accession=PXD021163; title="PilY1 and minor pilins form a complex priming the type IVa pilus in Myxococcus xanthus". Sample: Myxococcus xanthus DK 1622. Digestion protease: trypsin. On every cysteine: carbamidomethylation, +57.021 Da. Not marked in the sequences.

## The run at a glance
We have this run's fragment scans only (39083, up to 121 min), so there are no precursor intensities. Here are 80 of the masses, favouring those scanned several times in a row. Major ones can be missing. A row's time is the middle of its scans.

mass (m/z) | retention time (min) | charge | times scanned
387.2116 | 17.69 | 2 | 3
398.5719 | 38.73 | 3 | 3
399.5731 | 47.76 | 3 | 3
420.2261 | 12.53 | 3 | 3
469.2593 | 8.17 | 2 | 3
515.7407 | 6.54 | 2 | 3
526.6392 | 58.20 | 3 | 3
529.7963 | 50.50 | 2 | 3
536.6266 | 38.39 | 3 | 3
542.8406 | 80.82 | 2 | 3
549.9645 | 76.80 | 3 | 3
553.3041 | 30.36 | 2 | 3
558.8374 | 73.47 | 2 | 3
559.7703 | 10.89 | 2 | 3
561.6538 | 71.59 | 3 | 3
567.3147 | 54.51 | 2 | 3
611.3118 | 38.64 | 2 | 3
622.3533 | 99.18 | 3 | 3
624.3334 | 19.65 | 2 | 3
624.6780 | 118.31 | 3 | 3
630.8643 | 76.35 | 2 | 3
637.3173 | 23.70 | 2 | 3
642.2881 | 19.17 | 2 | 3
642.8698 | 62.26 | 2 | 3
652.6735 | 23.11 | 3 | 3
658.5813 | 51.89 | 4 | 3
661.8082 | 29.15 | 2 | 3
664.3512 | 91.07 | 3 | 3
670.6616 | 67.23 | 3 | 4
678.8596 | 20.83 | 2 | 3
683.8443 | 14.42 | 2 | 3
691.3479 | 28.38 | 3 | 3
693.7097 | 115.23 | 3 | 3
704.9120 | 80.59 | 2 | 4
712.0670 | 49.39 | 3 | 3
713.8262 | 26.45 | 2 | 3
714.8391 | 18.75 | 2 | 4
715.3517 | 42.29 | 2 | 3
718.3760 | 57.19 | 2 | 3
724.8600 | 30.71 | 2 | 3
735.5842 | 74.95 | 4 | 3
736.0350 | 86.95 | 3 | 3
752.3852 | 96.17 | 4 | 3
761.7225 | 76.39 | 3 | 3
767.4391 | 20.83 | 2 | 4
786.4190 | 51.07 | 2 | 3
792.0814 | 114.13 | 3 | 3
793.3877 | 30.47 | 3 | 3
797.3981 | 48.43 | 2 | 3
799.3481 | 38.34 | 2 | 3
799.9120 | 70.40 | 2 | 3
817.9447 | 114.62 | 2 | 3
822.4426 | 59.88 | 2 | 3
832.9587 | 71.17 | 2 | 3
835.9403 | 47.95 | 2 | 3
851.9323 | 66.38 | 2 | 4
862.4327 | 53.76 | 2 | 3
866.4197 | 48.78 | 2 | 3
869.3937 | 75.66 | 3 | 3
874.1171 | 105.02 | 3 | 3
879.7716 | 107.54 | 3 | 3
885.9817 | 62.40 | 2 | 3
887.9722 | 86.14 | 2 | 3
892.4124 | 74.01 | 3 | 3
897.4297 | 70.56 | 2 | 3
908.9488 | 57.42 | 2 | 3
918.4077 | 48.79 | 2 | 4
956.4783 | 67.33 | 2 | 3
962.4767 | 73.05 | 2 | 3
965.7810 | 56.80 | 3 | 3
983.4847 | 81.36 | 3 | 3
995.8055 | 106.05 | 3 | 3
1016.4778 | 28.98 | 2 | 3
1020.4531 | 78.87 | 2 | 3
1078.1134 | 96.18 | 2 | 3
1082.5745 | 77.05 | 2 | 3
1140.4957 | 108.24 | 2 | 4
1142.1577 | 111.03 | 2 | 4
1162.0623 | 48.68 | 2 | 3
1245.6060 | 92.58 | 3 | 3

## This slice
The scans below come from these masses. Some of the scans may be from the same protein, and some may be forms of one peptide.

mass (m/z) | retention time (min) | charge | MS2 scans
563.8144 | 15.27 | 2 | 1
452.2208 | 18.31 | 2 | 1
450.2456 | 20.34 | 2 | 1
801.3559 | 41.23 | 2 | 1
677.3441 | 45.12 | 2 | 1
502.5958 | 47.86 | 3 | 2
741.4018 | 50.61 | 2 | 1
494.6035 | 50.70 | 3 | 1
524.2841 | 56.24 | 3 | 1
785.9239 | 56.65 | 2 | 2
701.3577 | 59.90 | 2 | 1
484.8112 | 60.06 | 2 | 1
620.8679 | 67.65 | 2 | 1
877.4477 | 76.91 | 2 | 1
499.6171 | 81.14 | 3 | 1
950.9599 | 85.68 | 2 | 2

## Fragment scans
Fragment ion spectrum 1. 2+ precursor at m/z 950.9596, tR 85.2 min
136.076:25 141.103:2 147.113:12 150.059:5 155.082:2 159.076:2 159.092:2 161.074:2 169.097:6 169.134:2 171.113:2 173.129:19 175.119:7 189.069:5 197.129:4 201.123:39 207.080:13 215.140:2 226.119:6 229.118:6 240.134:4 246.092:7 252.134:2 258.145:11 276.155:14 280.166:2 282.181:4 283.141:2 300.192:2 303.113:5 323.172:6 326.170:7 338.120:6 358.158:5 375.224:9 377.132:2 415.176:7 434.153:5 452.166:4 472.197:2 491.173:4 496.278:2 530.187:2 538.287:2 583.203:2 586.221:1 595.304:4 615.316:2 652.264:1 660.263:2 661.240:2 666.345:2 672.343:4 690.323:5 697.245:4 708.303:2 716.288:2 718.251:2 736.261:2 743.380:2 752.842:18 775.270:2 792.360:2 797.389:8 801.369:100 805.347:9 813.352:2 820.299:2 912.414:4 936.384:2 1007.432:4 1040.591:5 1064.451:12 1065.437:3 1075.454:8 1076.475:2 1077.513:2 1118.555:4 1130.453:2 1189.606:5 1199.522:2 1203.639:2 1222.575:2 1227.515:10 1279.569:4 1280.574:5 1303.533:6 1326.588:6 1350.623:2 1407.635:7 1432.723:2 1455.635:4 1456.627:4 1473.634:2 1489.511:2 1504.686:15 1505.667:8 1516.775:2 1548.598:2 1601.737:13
Best candidate: SLVPPGAGFYDMAGYVEK [firm, 99%]
Annotation:
136.076,imm. Y
147.113,y1
155.082,internal PG
169.134,internal VP-CO
173.129,a2
197.129,internal VP
201.123,b2
226.119,internal PGA
229.118,internal VE
252.134,internal PPG
258.145,y2-H2O
276.155,y2
282.181,b3-H2O
283.141,internal PGAG
300.192,b3
323.172,internal PPGA
375.224,y3
538.287,y4
595.304,y5
666.345,y6
752.842,y14++
792.360,y15-H2O++
797.389,y7
801.369,y15++
912.414,y8
1279.569,y11
1280.574,y11 isotope
1407.635,y13
1504.686,y14
1601.737,y15

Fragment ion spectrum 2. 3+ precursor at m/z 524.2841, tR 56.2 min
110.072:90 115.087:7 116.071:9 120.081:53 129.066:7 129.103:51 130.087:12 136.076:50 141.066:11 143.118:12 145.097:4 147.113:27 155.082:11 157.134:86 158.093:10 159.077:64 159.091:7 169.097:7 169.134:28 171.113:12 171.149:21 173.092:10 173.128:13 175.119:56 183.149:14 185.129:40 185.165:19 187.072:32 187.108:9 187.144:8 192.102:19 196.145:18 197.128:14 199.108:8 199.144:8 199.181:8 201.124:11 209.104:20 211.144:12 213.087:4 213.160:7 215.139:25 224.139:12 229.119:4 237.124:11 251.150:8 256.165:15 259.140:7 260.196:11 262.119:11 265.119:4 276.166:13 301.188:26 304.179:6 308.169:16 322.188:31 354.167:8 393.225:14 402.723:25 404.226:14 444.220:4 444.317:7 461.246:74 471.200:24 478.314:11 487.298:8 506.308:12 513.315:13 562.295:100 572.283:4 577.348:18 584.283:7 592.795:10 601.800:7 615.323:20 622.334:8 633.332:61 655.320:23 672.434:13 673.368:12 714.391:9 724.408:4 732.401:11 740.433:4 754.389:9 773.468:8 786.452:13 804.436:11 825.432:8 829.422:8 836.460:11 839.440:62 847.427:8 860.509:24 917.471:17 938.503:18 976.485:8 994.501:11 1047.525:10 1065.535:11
Best candidate: ALALHAFDVATGQTR [firm, 99%]
Annotation:
110.072,imm. H
120.081,imm. F
141.066,internal TG-H2O
143.118,internal VA-CO
145.097,internal AT-CO
155.082,internal AT-H2O
157.134,a2
158.093,y1-NH3
159.077,internal TG
171.113,internal VA
173.092,internal AT
175.119,y1
185.129,b2
209.104,internal HA
251.150,internal LH
256.165,b3
259.140,y2-NH3
276.166,y2
308.169,y6-H2O++
322.188,internal ALH
393.225,internal ALHA
404.226,y3
444.220,y4-NH3
461.246,y4
471.200,internal HAFD
478.314,a5
506.308,b5
562.295,y5
577.348,b6
592.795,y11-H2O++
601.800,y11++
615.323,y6-H2O
633.332,y6
714.391,y7-H2O
724.408,b7
732.401,y7
829.422,y8-H2O
839.440,b8
847.427,y8
938.503,b9
976.485,y9-H2O
994.501,y9
1047.525,y10-H2O
1065.535,y10

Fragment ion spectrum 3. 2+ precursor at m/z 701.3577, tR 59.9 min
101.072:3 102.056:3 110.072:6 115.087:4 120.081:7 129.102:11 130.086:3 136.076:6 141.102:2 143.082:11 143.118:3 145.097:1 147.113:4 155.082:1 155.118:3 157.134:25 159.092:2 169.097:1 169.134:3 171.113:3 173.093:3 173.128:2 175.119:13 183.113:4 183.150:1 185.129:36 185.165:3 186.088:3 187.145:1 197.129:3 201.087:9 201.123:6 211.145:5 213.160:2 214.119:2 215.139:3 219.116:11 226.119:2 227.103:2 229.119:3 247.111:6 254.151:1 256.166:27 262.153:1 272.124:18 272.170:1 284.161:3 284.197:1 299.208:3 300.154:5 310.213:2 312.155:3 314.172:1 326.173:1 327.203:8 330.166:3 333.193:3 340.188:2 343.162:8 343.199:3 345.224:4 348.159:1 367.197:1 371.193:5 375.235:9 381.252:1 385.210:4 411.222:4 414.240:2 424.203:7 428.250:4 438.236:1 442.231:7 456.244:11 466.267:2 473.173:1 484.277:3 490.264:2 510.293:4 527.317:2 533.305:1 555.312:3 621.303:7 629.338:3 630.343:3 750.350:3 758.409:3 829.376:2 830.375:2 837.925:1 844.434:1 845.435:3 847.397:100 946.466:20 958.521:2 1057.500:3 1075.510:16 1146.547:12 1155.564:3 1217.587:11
Best candidate: ALAAEVPEMDLSR [firm, 99%]
Annotation:
102.056,imm. E
115.087,internal AA-CO
143.082,internal AA
157.134,a2
169.134,internal VP-CO
173.093,internal AE-CO
173.128,internal LS-CO
175.119,y1
183.113,internal LS-H2O
185.129,b2
197.129,internal VP
201.087,internal AE
201.123,internal LS
227.103,internal PE
229.119,internal EV
256.166,b3
262.153,y2
272.124,internal AAE
299.208,a4
300.154,internal AEV
326.173,internal EVP
327.203,b4
371.193,internal AAEV
375.235,y3
385.210,internal LAAE
424.203,y7++
428.250,a5
438.236,b5-H2O
456.244,b5
473.173,internal PEMD
490.264,y4
527.317,a6
555.312,b6
621.303,y5
750.350,y6
830.375,y7-NH3
847.397,y7
946.466,y8
1057.500,y9-H2O
1075.510,y9
1146.547,y10
1217.587,y11

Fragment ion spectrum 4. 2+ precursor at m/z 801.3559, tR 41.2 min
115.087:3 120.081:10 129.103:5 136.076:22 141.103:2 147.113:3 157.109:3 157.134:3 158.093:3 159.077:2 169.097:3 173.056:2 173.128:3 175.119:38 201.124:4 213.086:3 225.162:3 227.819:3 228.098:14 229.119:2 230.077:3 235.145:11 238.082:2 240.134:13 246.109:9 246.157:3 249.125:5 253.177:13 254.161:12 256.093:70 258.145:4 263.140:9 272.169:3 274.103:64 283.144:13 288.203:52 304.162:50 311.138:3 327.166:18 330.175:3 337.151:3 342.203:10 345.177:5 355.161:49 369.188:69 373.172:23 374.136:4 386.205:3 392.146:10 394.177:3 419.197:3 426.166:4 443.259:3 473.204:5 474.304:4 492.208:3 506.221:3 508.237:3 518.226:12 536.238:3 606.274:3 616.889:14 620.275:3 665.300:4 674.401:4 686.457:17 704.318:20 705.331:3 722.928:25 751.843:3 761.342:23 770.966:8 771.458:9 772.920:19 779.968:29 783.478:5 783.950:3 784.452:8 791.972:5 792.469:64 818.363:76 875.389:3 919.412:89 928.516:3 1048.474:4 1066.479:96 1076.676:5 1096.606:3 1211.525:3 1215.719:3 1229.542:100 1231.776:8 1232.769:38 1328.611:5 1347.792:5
Best candidate: DGTVYFTGGPTSDER [firm, 99%]
Annotation:
120.081,imm. F
136.076,imm. Y
157.109,y1-H2O
158.093,y1-NH3
159.077,internal GT
173.056,b2
173.128,internal TV-CO
175.119,y1
201.124,internal TV
235.145,internal VY-CO
240.134,internal GTV-H2O
246.109,a3
249.125,internal FT
256.093,b3-H2O
258.145,internal GTV
263.140,internal VY
274.103,b3
283.144,internal YF-CO
304.162,y2
311.138,internal YF
345.177,a4
355.161,b4-H2O
373.172,b4
506.221,y4
508.237,a5
518.226,b5-H2O
536.238,b5
606.274,y11-H2O++
704.318,y6
761.342,y7
818.363,y8
919.412,y9
1048.474,y10-H2O
1066.479,y10
1211.525,y11-H2O
1229.542,y11
1328.611,y12

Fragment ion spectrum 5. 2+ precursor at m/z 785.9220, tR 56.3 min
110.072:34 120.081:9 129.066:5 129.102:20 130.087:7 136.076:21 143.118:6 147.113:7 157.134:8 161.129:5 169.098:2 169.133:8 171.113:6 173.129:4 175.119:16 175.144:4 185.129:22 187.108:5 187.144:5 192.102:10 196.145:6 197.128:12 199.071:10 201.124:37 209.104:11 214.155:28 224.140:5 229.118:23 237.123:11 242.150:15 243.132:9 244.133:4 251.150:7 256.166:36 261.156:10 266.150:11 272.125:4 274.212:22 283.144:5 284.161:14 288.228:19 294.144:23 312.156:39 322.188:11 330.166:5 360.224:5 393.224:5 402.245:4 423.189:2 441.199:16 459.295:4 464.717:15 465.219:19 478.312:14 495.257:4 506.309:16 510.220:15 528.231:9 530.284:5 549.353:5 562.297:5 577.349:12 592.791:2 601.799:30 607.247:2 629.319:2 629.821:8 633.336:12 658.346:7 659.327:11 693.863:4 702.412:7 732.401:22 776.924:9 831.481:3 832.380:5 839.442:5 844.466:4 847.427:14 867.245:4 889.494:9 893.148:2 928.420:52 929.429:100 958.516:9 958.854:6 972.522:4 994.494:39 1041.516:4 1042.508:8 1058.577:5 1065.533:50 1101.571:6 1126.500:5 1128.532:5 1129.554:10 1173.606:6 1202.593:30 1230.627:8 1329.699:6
Same neutral mass as scan 2, in a different charge state and at about the same time. Shared peaks include that scan's y1, y5, y6, y7, y8, y9, y10 and y11++.
Best candidate: ALALHAFDVATGQTR [firm, 99%]
Annotation:
110.072,imm. H
120.081,imm. F
157.134,a2
175.119,y1
185.129,b2
256.166,b3
322.188,internal ALH
393.224,internal ALHA
478.312,a5
506.309,b5
549.353,a6
562.297,y5
577.349,b6
592.791,y11-H2O++
601.799,y11++
633.336,y6
658.346,y12++
693.863,y13++
732.401,y7
776.924,prec-H2O++
839.442,b8
847.427,y8
994.494,y9
1065.533,y10
1202.593,y11

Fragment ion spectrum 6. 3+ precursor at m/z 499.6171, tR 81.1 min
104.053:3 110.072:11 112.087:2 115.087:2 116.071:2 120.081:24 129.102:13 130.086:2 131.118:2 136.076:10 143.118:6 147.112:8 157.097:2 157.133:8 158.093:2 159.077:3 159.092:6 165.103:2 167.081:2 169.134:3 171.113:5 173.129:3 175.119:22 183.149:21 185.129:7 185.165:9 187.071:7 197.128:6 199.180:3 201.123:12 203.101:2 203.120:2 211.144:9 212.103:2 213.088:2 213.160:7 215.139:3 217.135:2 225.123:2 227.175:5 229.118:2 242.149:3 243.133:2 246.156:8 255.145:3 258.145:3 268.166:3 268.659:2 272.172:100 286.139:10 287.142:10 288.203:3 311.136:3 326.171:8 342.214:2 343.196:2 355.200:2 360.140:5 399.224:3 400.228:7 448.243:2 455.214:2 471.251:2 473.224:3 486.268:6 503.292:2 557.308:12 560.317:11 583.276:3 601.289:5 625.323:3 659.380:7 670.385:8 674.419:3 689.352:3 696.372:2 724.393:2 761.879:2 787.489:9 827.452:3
Best candidate: LQTEELLLAVDPR [firm, 99%]
Annotation:
112.087,imm. R-NH3
158.093,y1-NH3
175.119,y1
225.123,b2-NH3
242.149,b2
255.145,y2-NH3
272.172,y2
286.139,internal AVD
326.171,b3-NH3
343.196,b3
360.140,internal TEE
399.224,internal LAVD
455.214,b4-NH3
473.224,internal TEEL
486.268,y4
557.308,y5
583.276,b5-H2O
601.289,b5
670.385,y6
827.452,b7

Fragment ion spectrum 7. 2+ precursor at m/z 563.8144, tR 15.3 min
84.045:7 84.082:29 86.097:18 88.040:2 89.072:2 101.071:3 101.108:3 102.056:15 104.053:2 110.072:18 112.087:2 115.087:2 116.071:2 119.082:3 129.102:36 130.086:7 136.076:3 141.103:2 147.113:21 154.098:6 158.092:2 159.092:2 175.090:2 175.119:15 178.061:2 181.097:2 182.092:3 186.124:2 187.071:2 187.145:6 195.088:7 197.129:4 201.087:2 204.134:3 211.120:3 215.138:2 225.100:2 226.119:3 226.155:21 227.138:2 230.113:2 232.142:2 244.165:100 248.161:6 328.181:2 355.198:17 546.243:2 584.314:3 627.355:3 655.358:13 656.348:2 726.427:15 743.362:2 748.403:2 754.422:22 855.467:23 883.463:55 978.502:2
Best candidate: ARENLAVEPK [firm, 99%]
Annotation:
84.045,imm. E-H2O
84.082,imm. K-NH3
86.097,imm. L/I
101.108,imm. K
102.056,imm. E
112.087,imm. R-NH3
129.102,y1-H2O
130.086,y1-NH3
147.113,y1
211.120,b2-NH3
226.155,y2-H2O
227.138,y2-NH3
244.165,y2
328.181,b6++
355.198,y3-H2O
584.314,b5
627.355,a6
655.358,b6
726.427,a7
754.422,b7
855.467,a8
883.463,b8

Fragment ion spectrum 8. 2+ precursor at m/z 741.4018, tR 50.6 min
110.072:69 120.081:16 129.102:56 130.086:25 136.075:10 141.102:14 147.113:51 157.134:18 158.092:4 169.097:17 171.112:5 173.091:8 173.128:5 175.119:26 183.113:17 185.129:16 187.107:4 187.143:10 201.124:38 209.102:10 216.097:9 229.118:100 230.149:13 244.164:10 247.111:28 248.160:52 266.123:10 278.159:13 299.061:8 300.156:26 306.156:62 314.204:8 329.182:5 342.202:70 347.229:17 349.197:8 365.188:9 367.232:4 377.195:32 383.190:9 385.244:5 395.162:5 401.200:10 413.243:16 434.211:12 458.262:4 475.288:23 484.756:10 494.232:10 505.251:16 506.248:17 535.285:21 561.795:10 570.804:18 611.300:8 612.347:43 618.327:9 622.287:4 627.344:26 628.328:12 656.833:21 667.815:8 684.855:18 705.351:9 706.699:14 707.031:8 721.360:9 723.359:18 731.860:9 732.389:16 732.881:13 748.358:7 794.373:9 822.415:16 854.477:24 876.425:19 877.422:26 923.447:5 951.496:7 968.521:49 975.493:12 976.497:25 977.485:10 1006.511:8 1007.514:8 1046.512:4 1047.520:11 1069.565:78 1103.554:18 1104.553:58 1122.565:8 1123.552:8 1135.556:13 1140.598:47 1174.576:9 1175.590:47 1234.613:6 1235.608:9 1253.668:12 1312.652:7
Best candidate: LDLATNIEHQVTK [firm, 99%]
Annotation:
110.072,imm. H
129.102,y1-H2O
130.086,y1-NH3
147.113,y1
157.134,internal LA-CO
173.091,internal AT
185.129,internal LA
201.124,a2
216.097,internal TN
229.118,b2
230.149,y2-H2O
248.160,y2
266.123,internal HQ
300.156,internal DLA
314.204,a3
329.182,internal TNI
342.202,b3
347.229,y3
385.244,a4
401.200,internal DLAT
413.243,b4
458.262,y4-NH3
475.288,y4
484.756,y8++
494.232,internal NIEH
535.285,y9++
561.795,y10-H2O++
570.804,y10++
611.300,b6-NH3
612.347,y5
627.344,y11++
628.328,b6
684.855,y12++
732.389,prec-H2O++
732.881,prec-NH3++
854.477,y7
951.496,y8-NH3
968.521,y8
1007.514,b9
1069.565,y9
1140.598,y10

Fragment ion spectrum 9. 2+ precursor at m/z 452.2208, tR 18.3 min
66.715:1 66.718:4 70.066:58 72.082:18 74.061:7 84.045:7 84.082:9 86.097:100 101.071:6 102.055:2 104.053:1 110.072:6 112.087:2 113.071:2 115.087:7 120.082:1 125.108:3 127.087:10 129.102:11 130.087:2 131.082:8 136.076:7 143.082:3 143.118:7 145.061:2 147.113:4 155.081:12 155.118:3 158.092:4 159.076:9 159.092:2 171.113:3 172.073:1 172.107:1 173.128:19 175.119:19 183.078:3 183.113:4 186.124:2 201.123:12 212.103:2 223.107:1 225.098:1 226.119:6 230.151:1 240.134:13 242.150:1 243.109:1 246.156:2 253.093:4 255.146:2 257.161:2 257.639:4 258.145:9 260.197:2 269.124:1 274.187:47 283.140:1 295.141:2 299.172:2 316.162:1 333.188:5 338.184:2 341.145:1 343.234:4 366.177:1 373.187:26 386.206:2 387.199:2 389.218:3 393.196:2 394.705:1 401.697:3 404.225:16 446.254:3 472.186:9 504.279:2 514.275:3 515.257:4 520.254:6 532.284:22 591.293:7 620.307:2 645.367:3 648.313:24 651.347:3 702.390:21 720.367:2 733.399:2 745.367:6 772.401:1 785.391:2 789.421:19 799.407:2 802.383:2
Best candidate: TGPGAMDVR [firm, 99%]
Annotation:
70.066,imm. P
72.082,imm. V
74.061,a1
104.053,imm. M
112.087,imm. R-NH3
131.082,a2
158.092,y1-NH3
159.076,b2
175.119,y1
212.103,internal GPG
226.119,internal PGA
257.161,y2-NH3
274.187,y2
283.140,internal GPGA
295.141,b4-H2O
366.177,b5-H2O
373.187,y7++
389.218,y3
401.697,y8++
472.186,internal PGAMD
520.254,y4
591.293,y5
648.313,y6
745.367,y7
802.383,y8
Probable second peptide in the scan: LSGLQASAR (2+, m/z 451.76): b2 201.123, y2 246.156, b3 258.145, y3 333.188, y4 404.225, y5 532.284, y6 645.367, y7 702.390, y8 789.421

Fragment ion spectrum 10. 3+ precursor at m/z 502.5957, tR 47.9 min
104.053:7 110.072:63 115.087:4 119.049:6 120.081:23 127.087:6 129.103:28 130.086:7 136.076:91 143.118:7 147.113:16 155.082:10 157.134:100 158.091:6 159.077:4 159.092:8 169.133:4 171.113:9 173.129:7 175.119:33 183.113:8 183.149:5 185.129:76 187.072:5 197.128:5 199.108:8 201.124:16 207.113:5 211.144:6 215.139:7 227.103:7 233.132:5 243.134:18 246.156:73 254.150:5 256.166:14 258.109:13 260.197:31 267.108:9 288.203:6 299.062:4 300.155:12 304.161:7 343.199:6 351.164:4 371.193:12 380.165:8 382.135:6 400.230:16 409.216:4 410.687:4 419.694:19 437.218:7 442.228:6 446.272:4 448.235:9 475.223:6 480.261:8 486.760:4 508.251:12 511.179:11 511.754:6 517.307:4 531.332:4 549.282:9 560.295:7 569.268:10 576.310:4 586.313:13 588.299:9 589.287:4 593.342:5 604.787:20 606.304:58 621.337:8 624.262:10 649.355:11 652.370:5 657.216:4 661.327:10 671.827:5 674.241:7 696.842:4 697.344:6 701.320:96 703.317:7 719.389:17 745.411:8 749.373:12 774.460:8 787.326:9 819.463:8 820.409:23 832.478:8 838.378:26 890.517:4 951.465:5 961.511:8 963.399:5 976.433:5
Best candidate: LAIADALHPENDAR [firm, 99%]
Annotation:
110.072,imm. H
157.134,a2
158.091,y1-NH3
175.119,y1
185.129,b2
246.156,y2
256.166,internal AIA
258.109,internal ADA
300.155,internal IAD
351.164,y6++
371.193,internal AIAD
410.687,y7-H2O++
419.694,y7++
475.223,y4
511.754,y9++
569.268,y10++
604.787,y11++
661.327,y12++
696.842,y13++
697.344,y13++ isotope
701.320,y6
838.378,y7
951.465,y8

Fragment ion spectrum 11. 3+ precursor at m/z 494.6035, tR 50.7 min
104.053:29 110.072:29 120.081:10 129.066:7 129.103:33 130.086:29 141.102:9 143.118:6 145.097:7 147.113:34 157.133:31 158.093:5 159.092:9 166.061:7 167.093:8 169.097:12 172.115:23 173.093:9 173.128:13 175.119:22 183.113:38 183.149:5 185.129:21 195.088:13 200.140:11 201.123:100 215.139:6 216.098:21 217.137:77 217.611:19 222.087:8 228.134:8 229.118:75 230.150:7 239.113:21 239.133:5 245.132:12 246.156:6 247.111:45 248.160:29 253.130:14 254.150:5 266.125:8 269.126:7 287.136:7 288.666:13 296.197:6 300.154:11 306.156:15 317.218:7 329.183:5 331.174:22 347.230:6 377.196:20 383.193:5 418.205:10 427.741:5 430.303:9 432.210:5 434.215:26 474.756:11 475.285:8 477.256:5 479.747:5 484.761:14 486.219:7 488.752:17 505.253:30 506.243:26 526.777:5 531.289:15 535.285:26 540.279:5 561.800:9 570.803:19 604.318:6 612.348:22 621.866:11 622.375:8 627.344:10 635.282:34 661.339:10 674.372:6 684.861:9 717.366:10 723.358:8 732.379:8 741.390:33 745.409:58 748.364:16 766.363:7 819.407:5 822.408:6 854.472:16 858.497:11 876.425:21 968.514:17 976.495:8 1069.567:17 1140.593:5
Same neutral mass as scan 8, at another charge and at about the same time. The peaks in common include that scan's y8, y8++, y9, y9++, y10, y10++, y11++ and y12++.
Best candidate: LDLATNIEHQVTK [firm, 99%]
Annotation:
110.072,imm. H
129.103,y1-H2O
130.086,y1-NH3
147.113,y1
201.123,a2
229.118,b2
230.150,y2-H2O
248.160,y2
269.126,internal ATN-H2O
287.136,internal ATN
300.154,internal DLA
329.183,internal TNI
347.230,y3
427.741,y7++
475.285,y4
484.761,y8++
526.777,y9-NH3++
535.285,y9++
561.800,y10-H2O++
570.803,y10++
612.348,y5
627.344,y11++
684.861,y12++
741.390,y6
854.472,y7
968.514,y8
1069.567,y9
1140.593,y10
Probable second peptide in the scan: MIAEDLGIK (2+, m/z 495.27): b2 245.132, y3 317.218, y4 430.303, y6 674.372, y7 745.409, y8 858.497

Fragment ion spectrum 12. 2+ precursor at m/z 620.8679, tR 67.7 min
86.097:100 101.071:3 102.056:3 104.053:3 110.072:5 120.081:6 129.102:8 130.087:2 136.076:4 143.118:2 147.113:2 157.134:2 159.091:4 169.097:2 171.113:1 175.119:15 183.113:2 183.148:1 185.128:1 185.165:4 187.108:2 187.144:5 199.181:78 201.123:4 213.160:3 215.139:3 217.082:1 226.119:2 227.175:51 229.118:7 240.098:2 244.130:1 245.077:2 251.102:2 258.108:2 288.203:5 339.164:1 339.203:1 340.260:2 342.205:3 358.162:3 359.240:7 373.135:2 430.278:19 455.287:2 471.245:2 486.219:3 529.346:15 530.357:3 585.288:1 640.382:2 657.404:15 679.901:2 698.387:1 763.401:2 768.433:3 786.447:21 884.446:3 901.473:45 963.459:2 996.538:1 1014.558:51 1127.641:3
Best candidate: LLLDEQVAALR [firm, 99%]
Annotation:
86.097,imm. L/I
101.071,imm. Q
102.056,imm. E
143.118,internal VA-CO
157.134,internal AL-CO
171.113,internal VA
175.119,y1
185.128,internal AL
199.181,a2
201.123,internal LD-CO
217.082,internal DE-CO
227.175,b2
229.118,internal LD
240.098,internal EQ-H2O
245.077,internal DE
258.108,internal EQ
288.203,y2
340.260,b3
342.205,internal LLD
358.162,internal LDE
359.240,y3
373.135,internal DEQ
430.278,y4
455.287,b4
471.245,internal LLDE
486.219,internal LDEQ
529.346,y5
640.382,y6-NH3
657.404,y6
768.433,y7-H2O
786.447,y7
884.446,y8-NH3
901.473,y8
1014.558,y9
1127.641,y10

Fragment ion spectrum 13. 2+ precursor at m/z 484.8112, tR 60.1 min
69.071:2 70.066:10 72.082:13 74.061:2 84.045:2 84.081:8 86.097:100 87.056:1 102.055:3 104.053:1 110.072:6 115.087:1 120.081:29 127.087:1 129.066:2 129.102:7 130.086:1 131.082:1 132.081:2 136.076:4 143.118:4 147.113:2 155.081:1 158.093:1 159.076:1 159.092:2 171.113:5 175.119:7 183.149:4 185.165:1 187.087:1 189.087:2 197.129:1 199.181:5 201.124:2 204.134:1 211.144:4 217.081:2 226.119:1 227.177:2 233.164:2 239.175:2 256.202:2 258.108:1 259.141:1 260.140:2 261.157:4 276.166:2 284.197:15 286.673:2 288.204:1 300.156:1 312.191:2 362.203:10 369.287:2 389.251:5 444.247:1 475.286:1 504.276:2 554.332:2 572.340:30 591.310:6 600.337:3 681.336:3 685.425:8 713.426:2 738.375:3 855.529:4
Best candidate: LGIIPITGGK [firm, 99%]
Annotation:
70.066,imm. P
74.061,imm. T
84.081,imm. K-NH3
86.097,imm. L/I
129.102,y1-H2O
130.086,y1-NH3
131.082,internal TG-CO
143.118,a2
147.113,y1
159.076,internal TG
171.113,b2
183.149,internal IP-CO
199.181,internal II-CO
204.134,y2
211.144,internal IP
227.177,internal II
256.202,a3
261.157,y3
284.197,b3
286.673,y6++
312.191,internal PIT
362.203,y4
475.286,y5
554.332,y6-H2O
572.340,y6
685.425,y7
855.529,y9
Probable second peptide in the scan: KLQTEIFSDLTR (3+, m/z 484.27): y1 175.119, y2 276.166, y3 389.251, y4 504.276, y5 591.310, b5 600.337, y6 738.375

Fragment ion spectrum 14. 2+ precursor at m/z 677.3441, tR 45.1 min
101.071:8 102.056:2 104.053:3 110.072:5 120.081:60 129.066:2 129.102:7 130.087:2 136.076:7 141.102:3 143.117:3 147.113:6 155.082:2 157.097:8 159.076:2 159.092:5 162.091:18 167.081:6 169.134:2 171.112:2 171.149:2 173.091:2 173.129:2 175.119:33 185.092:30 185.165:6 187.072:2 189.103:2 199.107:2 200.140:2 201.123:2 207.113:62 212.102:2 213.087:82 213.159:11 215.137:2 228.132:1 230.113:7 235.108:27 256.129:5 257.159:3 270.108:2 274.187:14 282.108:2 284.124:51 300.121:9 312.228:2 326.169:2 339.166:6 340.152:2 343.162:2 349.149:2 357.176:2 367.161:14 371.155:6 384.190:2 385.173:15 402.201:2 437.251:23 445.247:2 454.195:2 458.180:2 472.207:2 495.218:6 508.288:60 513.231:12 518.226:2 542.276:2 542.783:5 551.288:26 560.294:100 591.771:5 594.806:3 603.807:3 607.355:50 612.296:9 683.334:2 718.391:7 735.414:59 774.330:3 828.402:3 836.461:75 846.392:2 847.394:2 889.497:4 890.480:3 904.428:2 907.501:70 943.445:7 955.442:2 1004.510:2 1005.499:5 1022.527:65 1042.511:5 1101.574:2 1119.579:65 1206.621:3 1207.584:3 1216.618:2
Best candidate: FSPDATQVAYVR [firm, 99%]
Annotation:
101.071,imm. Q
120.081,imm. F
136.076,imm. Y
143.117,internal VA-CO
155.082,internal AT-H2O
157.097,internal SP-CO
159.076,internal DA-CO
167.081,internal SP-H2O
171.112,internal VA
173.091,internal AT
175.119,y1
185.092,internal SP
187.072,internal DA
200.140,internal QV-CO
207.113,a2
212.102,internal TQ-H2O
213.087,internal PD
228.132,internal QV
230.113,internal TQ
235.108,b2
257.159,y2-NH3
274.187,y2
282.108,internal SPD-H2O
284.124,internal PDA
300.121,internal SPD
371.155,internal SPDA
385.173,internal PDAT
437.251,y3
445.247,y8-H2O++
508.288,y4
513.231,internal PDATQ
518.226,b5
551.288,y10-H2O++
560.294,y10++
594.806,y11-H2O++
603.807,y11++
607.355,y5
612.296,internal PDATQV
718.391,y6-NH3
735.414,y6
836.461,y7
846.392,b8
847.394,b8 isotope
889.497,y8-H2O
890.480,y8-NH3
907.501,y8
1004.510,y9-H2O
1005.499,y9-NH3
1022.527,y9
1101.574,y10-H2O
1119.579,y10
1206.621,y11

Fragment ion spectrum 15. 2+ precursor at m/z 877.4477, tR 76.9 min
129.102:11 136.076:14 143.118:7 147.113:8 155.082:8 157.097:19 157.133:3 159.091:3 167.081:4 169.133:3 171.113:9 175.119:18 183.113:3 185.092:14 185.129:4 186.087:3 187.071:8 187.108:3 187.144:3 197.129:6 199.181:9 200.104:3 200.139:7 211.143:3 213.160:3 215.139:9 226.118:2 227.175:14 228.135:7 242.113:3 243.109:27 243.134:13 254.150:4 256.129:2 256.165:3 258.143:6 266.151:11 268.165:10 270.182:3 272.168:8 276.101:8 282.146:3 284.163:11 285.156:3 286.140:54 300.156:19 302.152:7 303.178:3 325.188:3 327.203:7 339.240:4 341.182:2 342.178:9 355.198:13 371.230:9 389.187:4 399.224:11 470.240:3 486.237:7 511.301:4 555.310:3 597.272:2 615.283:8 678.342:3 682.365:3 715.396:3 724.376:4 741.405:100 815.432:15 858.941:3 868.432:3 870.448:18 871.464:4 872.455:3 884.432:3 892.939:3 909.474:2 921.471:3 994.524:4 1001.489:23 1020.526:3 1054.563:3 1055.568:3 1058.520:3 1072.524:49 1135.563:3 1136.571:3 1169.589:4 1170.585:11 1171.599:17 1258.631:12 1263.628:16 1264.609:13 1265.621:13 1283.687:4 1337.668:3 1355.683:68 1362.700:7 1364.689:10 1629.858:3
Best candidate: VGELPSVAMEPPFQPR [firm, 99%]
Annotation:
129.102,a2
143.118,internal VA-CO
157.097,b2
167.081,internal PS-H2O
171.113,internal VA
175.119,y1
185.092,internal PS
187.071,internal GE
187.108,internal SV
211.143,internal LP
215.139,internal EL-CO
226.118,internal QP
243.134,internal EL
258.143,a3
282.146,internal GEL-H2O
286.140,b3
300.156,internal GEL
302.152,internal VAM
355.198,internal PSVA
371.230,a4
389.187,internal SVAM
399.224,b4
470.240,internal PPFQ
486.237,internal PSVAM
615.283,internal PSVAME
678.342,y12++
724.376,y6-NH3
741.405,y6
870.448,y7
1001.489,y8
1072.524,y9
1171.599,y10
1258.631,y11
1337.668,y12-H2O
1355.683,y12
Probable second peptide in the scan: GGQVYMDGANLNAQVGLTSPGLVGADVCHINLHK (4+, m/z 877.19): y1 147.113, b3 243.109, b4 342.178, y4 511.301, y7 921.471, y9 1135.563, y11 1263.628, y12 1362.700, y15 1629.858

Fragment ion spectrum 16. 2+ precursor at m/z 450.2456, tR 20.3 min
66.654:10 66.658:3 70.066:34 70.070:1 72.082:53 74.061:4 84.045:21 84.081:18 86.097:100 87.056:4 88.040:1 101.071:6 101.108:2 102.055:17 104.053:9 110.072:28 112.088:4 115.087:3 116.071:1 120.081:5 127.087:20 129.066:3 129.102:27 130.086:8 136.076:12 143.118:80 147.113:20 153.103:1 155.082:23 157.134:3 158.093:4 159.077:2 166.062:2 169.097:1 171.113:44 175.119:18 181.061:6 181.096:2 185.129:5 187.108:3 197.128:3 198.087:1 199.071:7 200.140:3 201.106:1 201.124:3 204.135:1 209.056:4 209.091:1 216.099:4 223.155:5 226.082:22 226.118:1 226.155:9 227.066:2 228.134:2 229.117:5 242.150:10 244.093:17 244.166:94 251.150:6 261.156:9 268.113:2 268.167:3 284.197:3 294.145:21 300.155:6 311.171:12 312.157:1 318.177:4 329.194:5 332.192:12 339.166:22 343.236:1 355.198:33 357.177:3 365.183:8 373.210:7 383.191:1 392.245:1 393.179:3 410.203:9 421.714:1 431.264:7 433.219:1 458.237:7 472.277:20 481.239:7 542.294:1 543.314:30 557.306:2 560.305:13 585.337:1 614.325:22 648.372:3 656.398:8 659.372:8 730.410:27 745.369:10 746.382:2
Relative to scan 7, the neutral mass is about 227.14 Da lighter. The peaks in common include scan 7's y1 and y2. Shifted by that mass: that scan's b5 to 357.177 (b3 here).
Best candidate: ENLAVEPK [firm, 99%]
Annotation:
70.066,imm. P
72.082,imm. V
84.045,imm. E-H2O
84.081,imm. K-NH3
86.097,imm. L/I
87.056,imm. N
101.108,imm. K
102.055,a1
129.102,y1-H2O
130.086,y1-NH3
147.113,y1
157.134,internal LA-CO
185.129,internal LA
200.140,internal NL-CO
201.124,internal VE-CO
216.099,a2
226.082,b2-H2O
226.155,y2-H2O
227.066,b2-NH3
228.134,internal NL
229.117,internal VE
244.093,b2
244.166,y2
284.197,internal LAV
300.155,internal AVE
339.166,b3-H2O
355.198,y3-H2O
357.177,b3
373.210,y3
410.203,b4-H2O
472.277,y4
543.314,y5
656.398,y6
Probable second peptide in the scan: AVAVEVAGGK (2+, m/z 450.76): b2 171.113, y2 204.135, b3 242.150, y3 261.156, y4 332.192, y5 431.264, y6 560.305, y7 659.372, y8 730.410

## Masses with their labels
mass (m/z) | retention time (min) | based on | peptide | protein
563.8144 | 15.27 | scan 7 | ARENLAVEPK | dpp4
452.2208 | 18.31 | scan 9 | TGPGAMDVR | dpp4
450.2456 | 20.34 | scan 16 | ENLAVEPK | dpp4
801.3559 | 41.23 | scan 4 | DGTVYFTGGPTSDER | dpp4
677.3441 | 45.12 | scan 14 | FSPDATQVAYVR | dpp4
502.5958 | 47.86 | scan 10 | LAIADALHPENDAR | dpp4
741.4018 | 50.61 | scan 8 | LDLATNIEHQVTK | dpp4
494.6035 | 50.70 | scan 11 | LDLATNIEHQVTK | dpp4
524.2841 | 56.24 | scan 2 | ALALHAFDVATGQTR | dpp4
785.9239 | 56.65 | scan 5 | ALALHAFDVATGQTR | dpp4
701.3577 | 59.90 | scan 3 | ALAAEVPEMDLSR | dpp4
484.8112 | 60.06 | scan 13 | LGIIPITGGK | dpp4
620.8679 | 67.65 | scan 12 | LLLDEQVAALR | dpp4
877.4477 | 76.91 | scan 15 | VGELPSVAMEPPFQPR | dpp4
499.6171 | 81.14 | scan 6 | LQTEELLLAVDPR | dpp4
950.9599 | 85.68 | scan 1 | SLVPPGAGFYDMAGYVEK | dpp4

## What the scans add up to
- Scans 1, 2, 3, 4, 5, 6, 7, 8, 9, 10, 11, 12, 13, 14, 15 and 16: 14 peptides of Dipeptidyl peptidase IV (dpp4, Q1DEY9). These scans cover residues 101-115, 127-136, 184-204, 211-223, 270-283, 299-308, 341-353, 409-441, 497-512 and 600-623 of its 762 residues.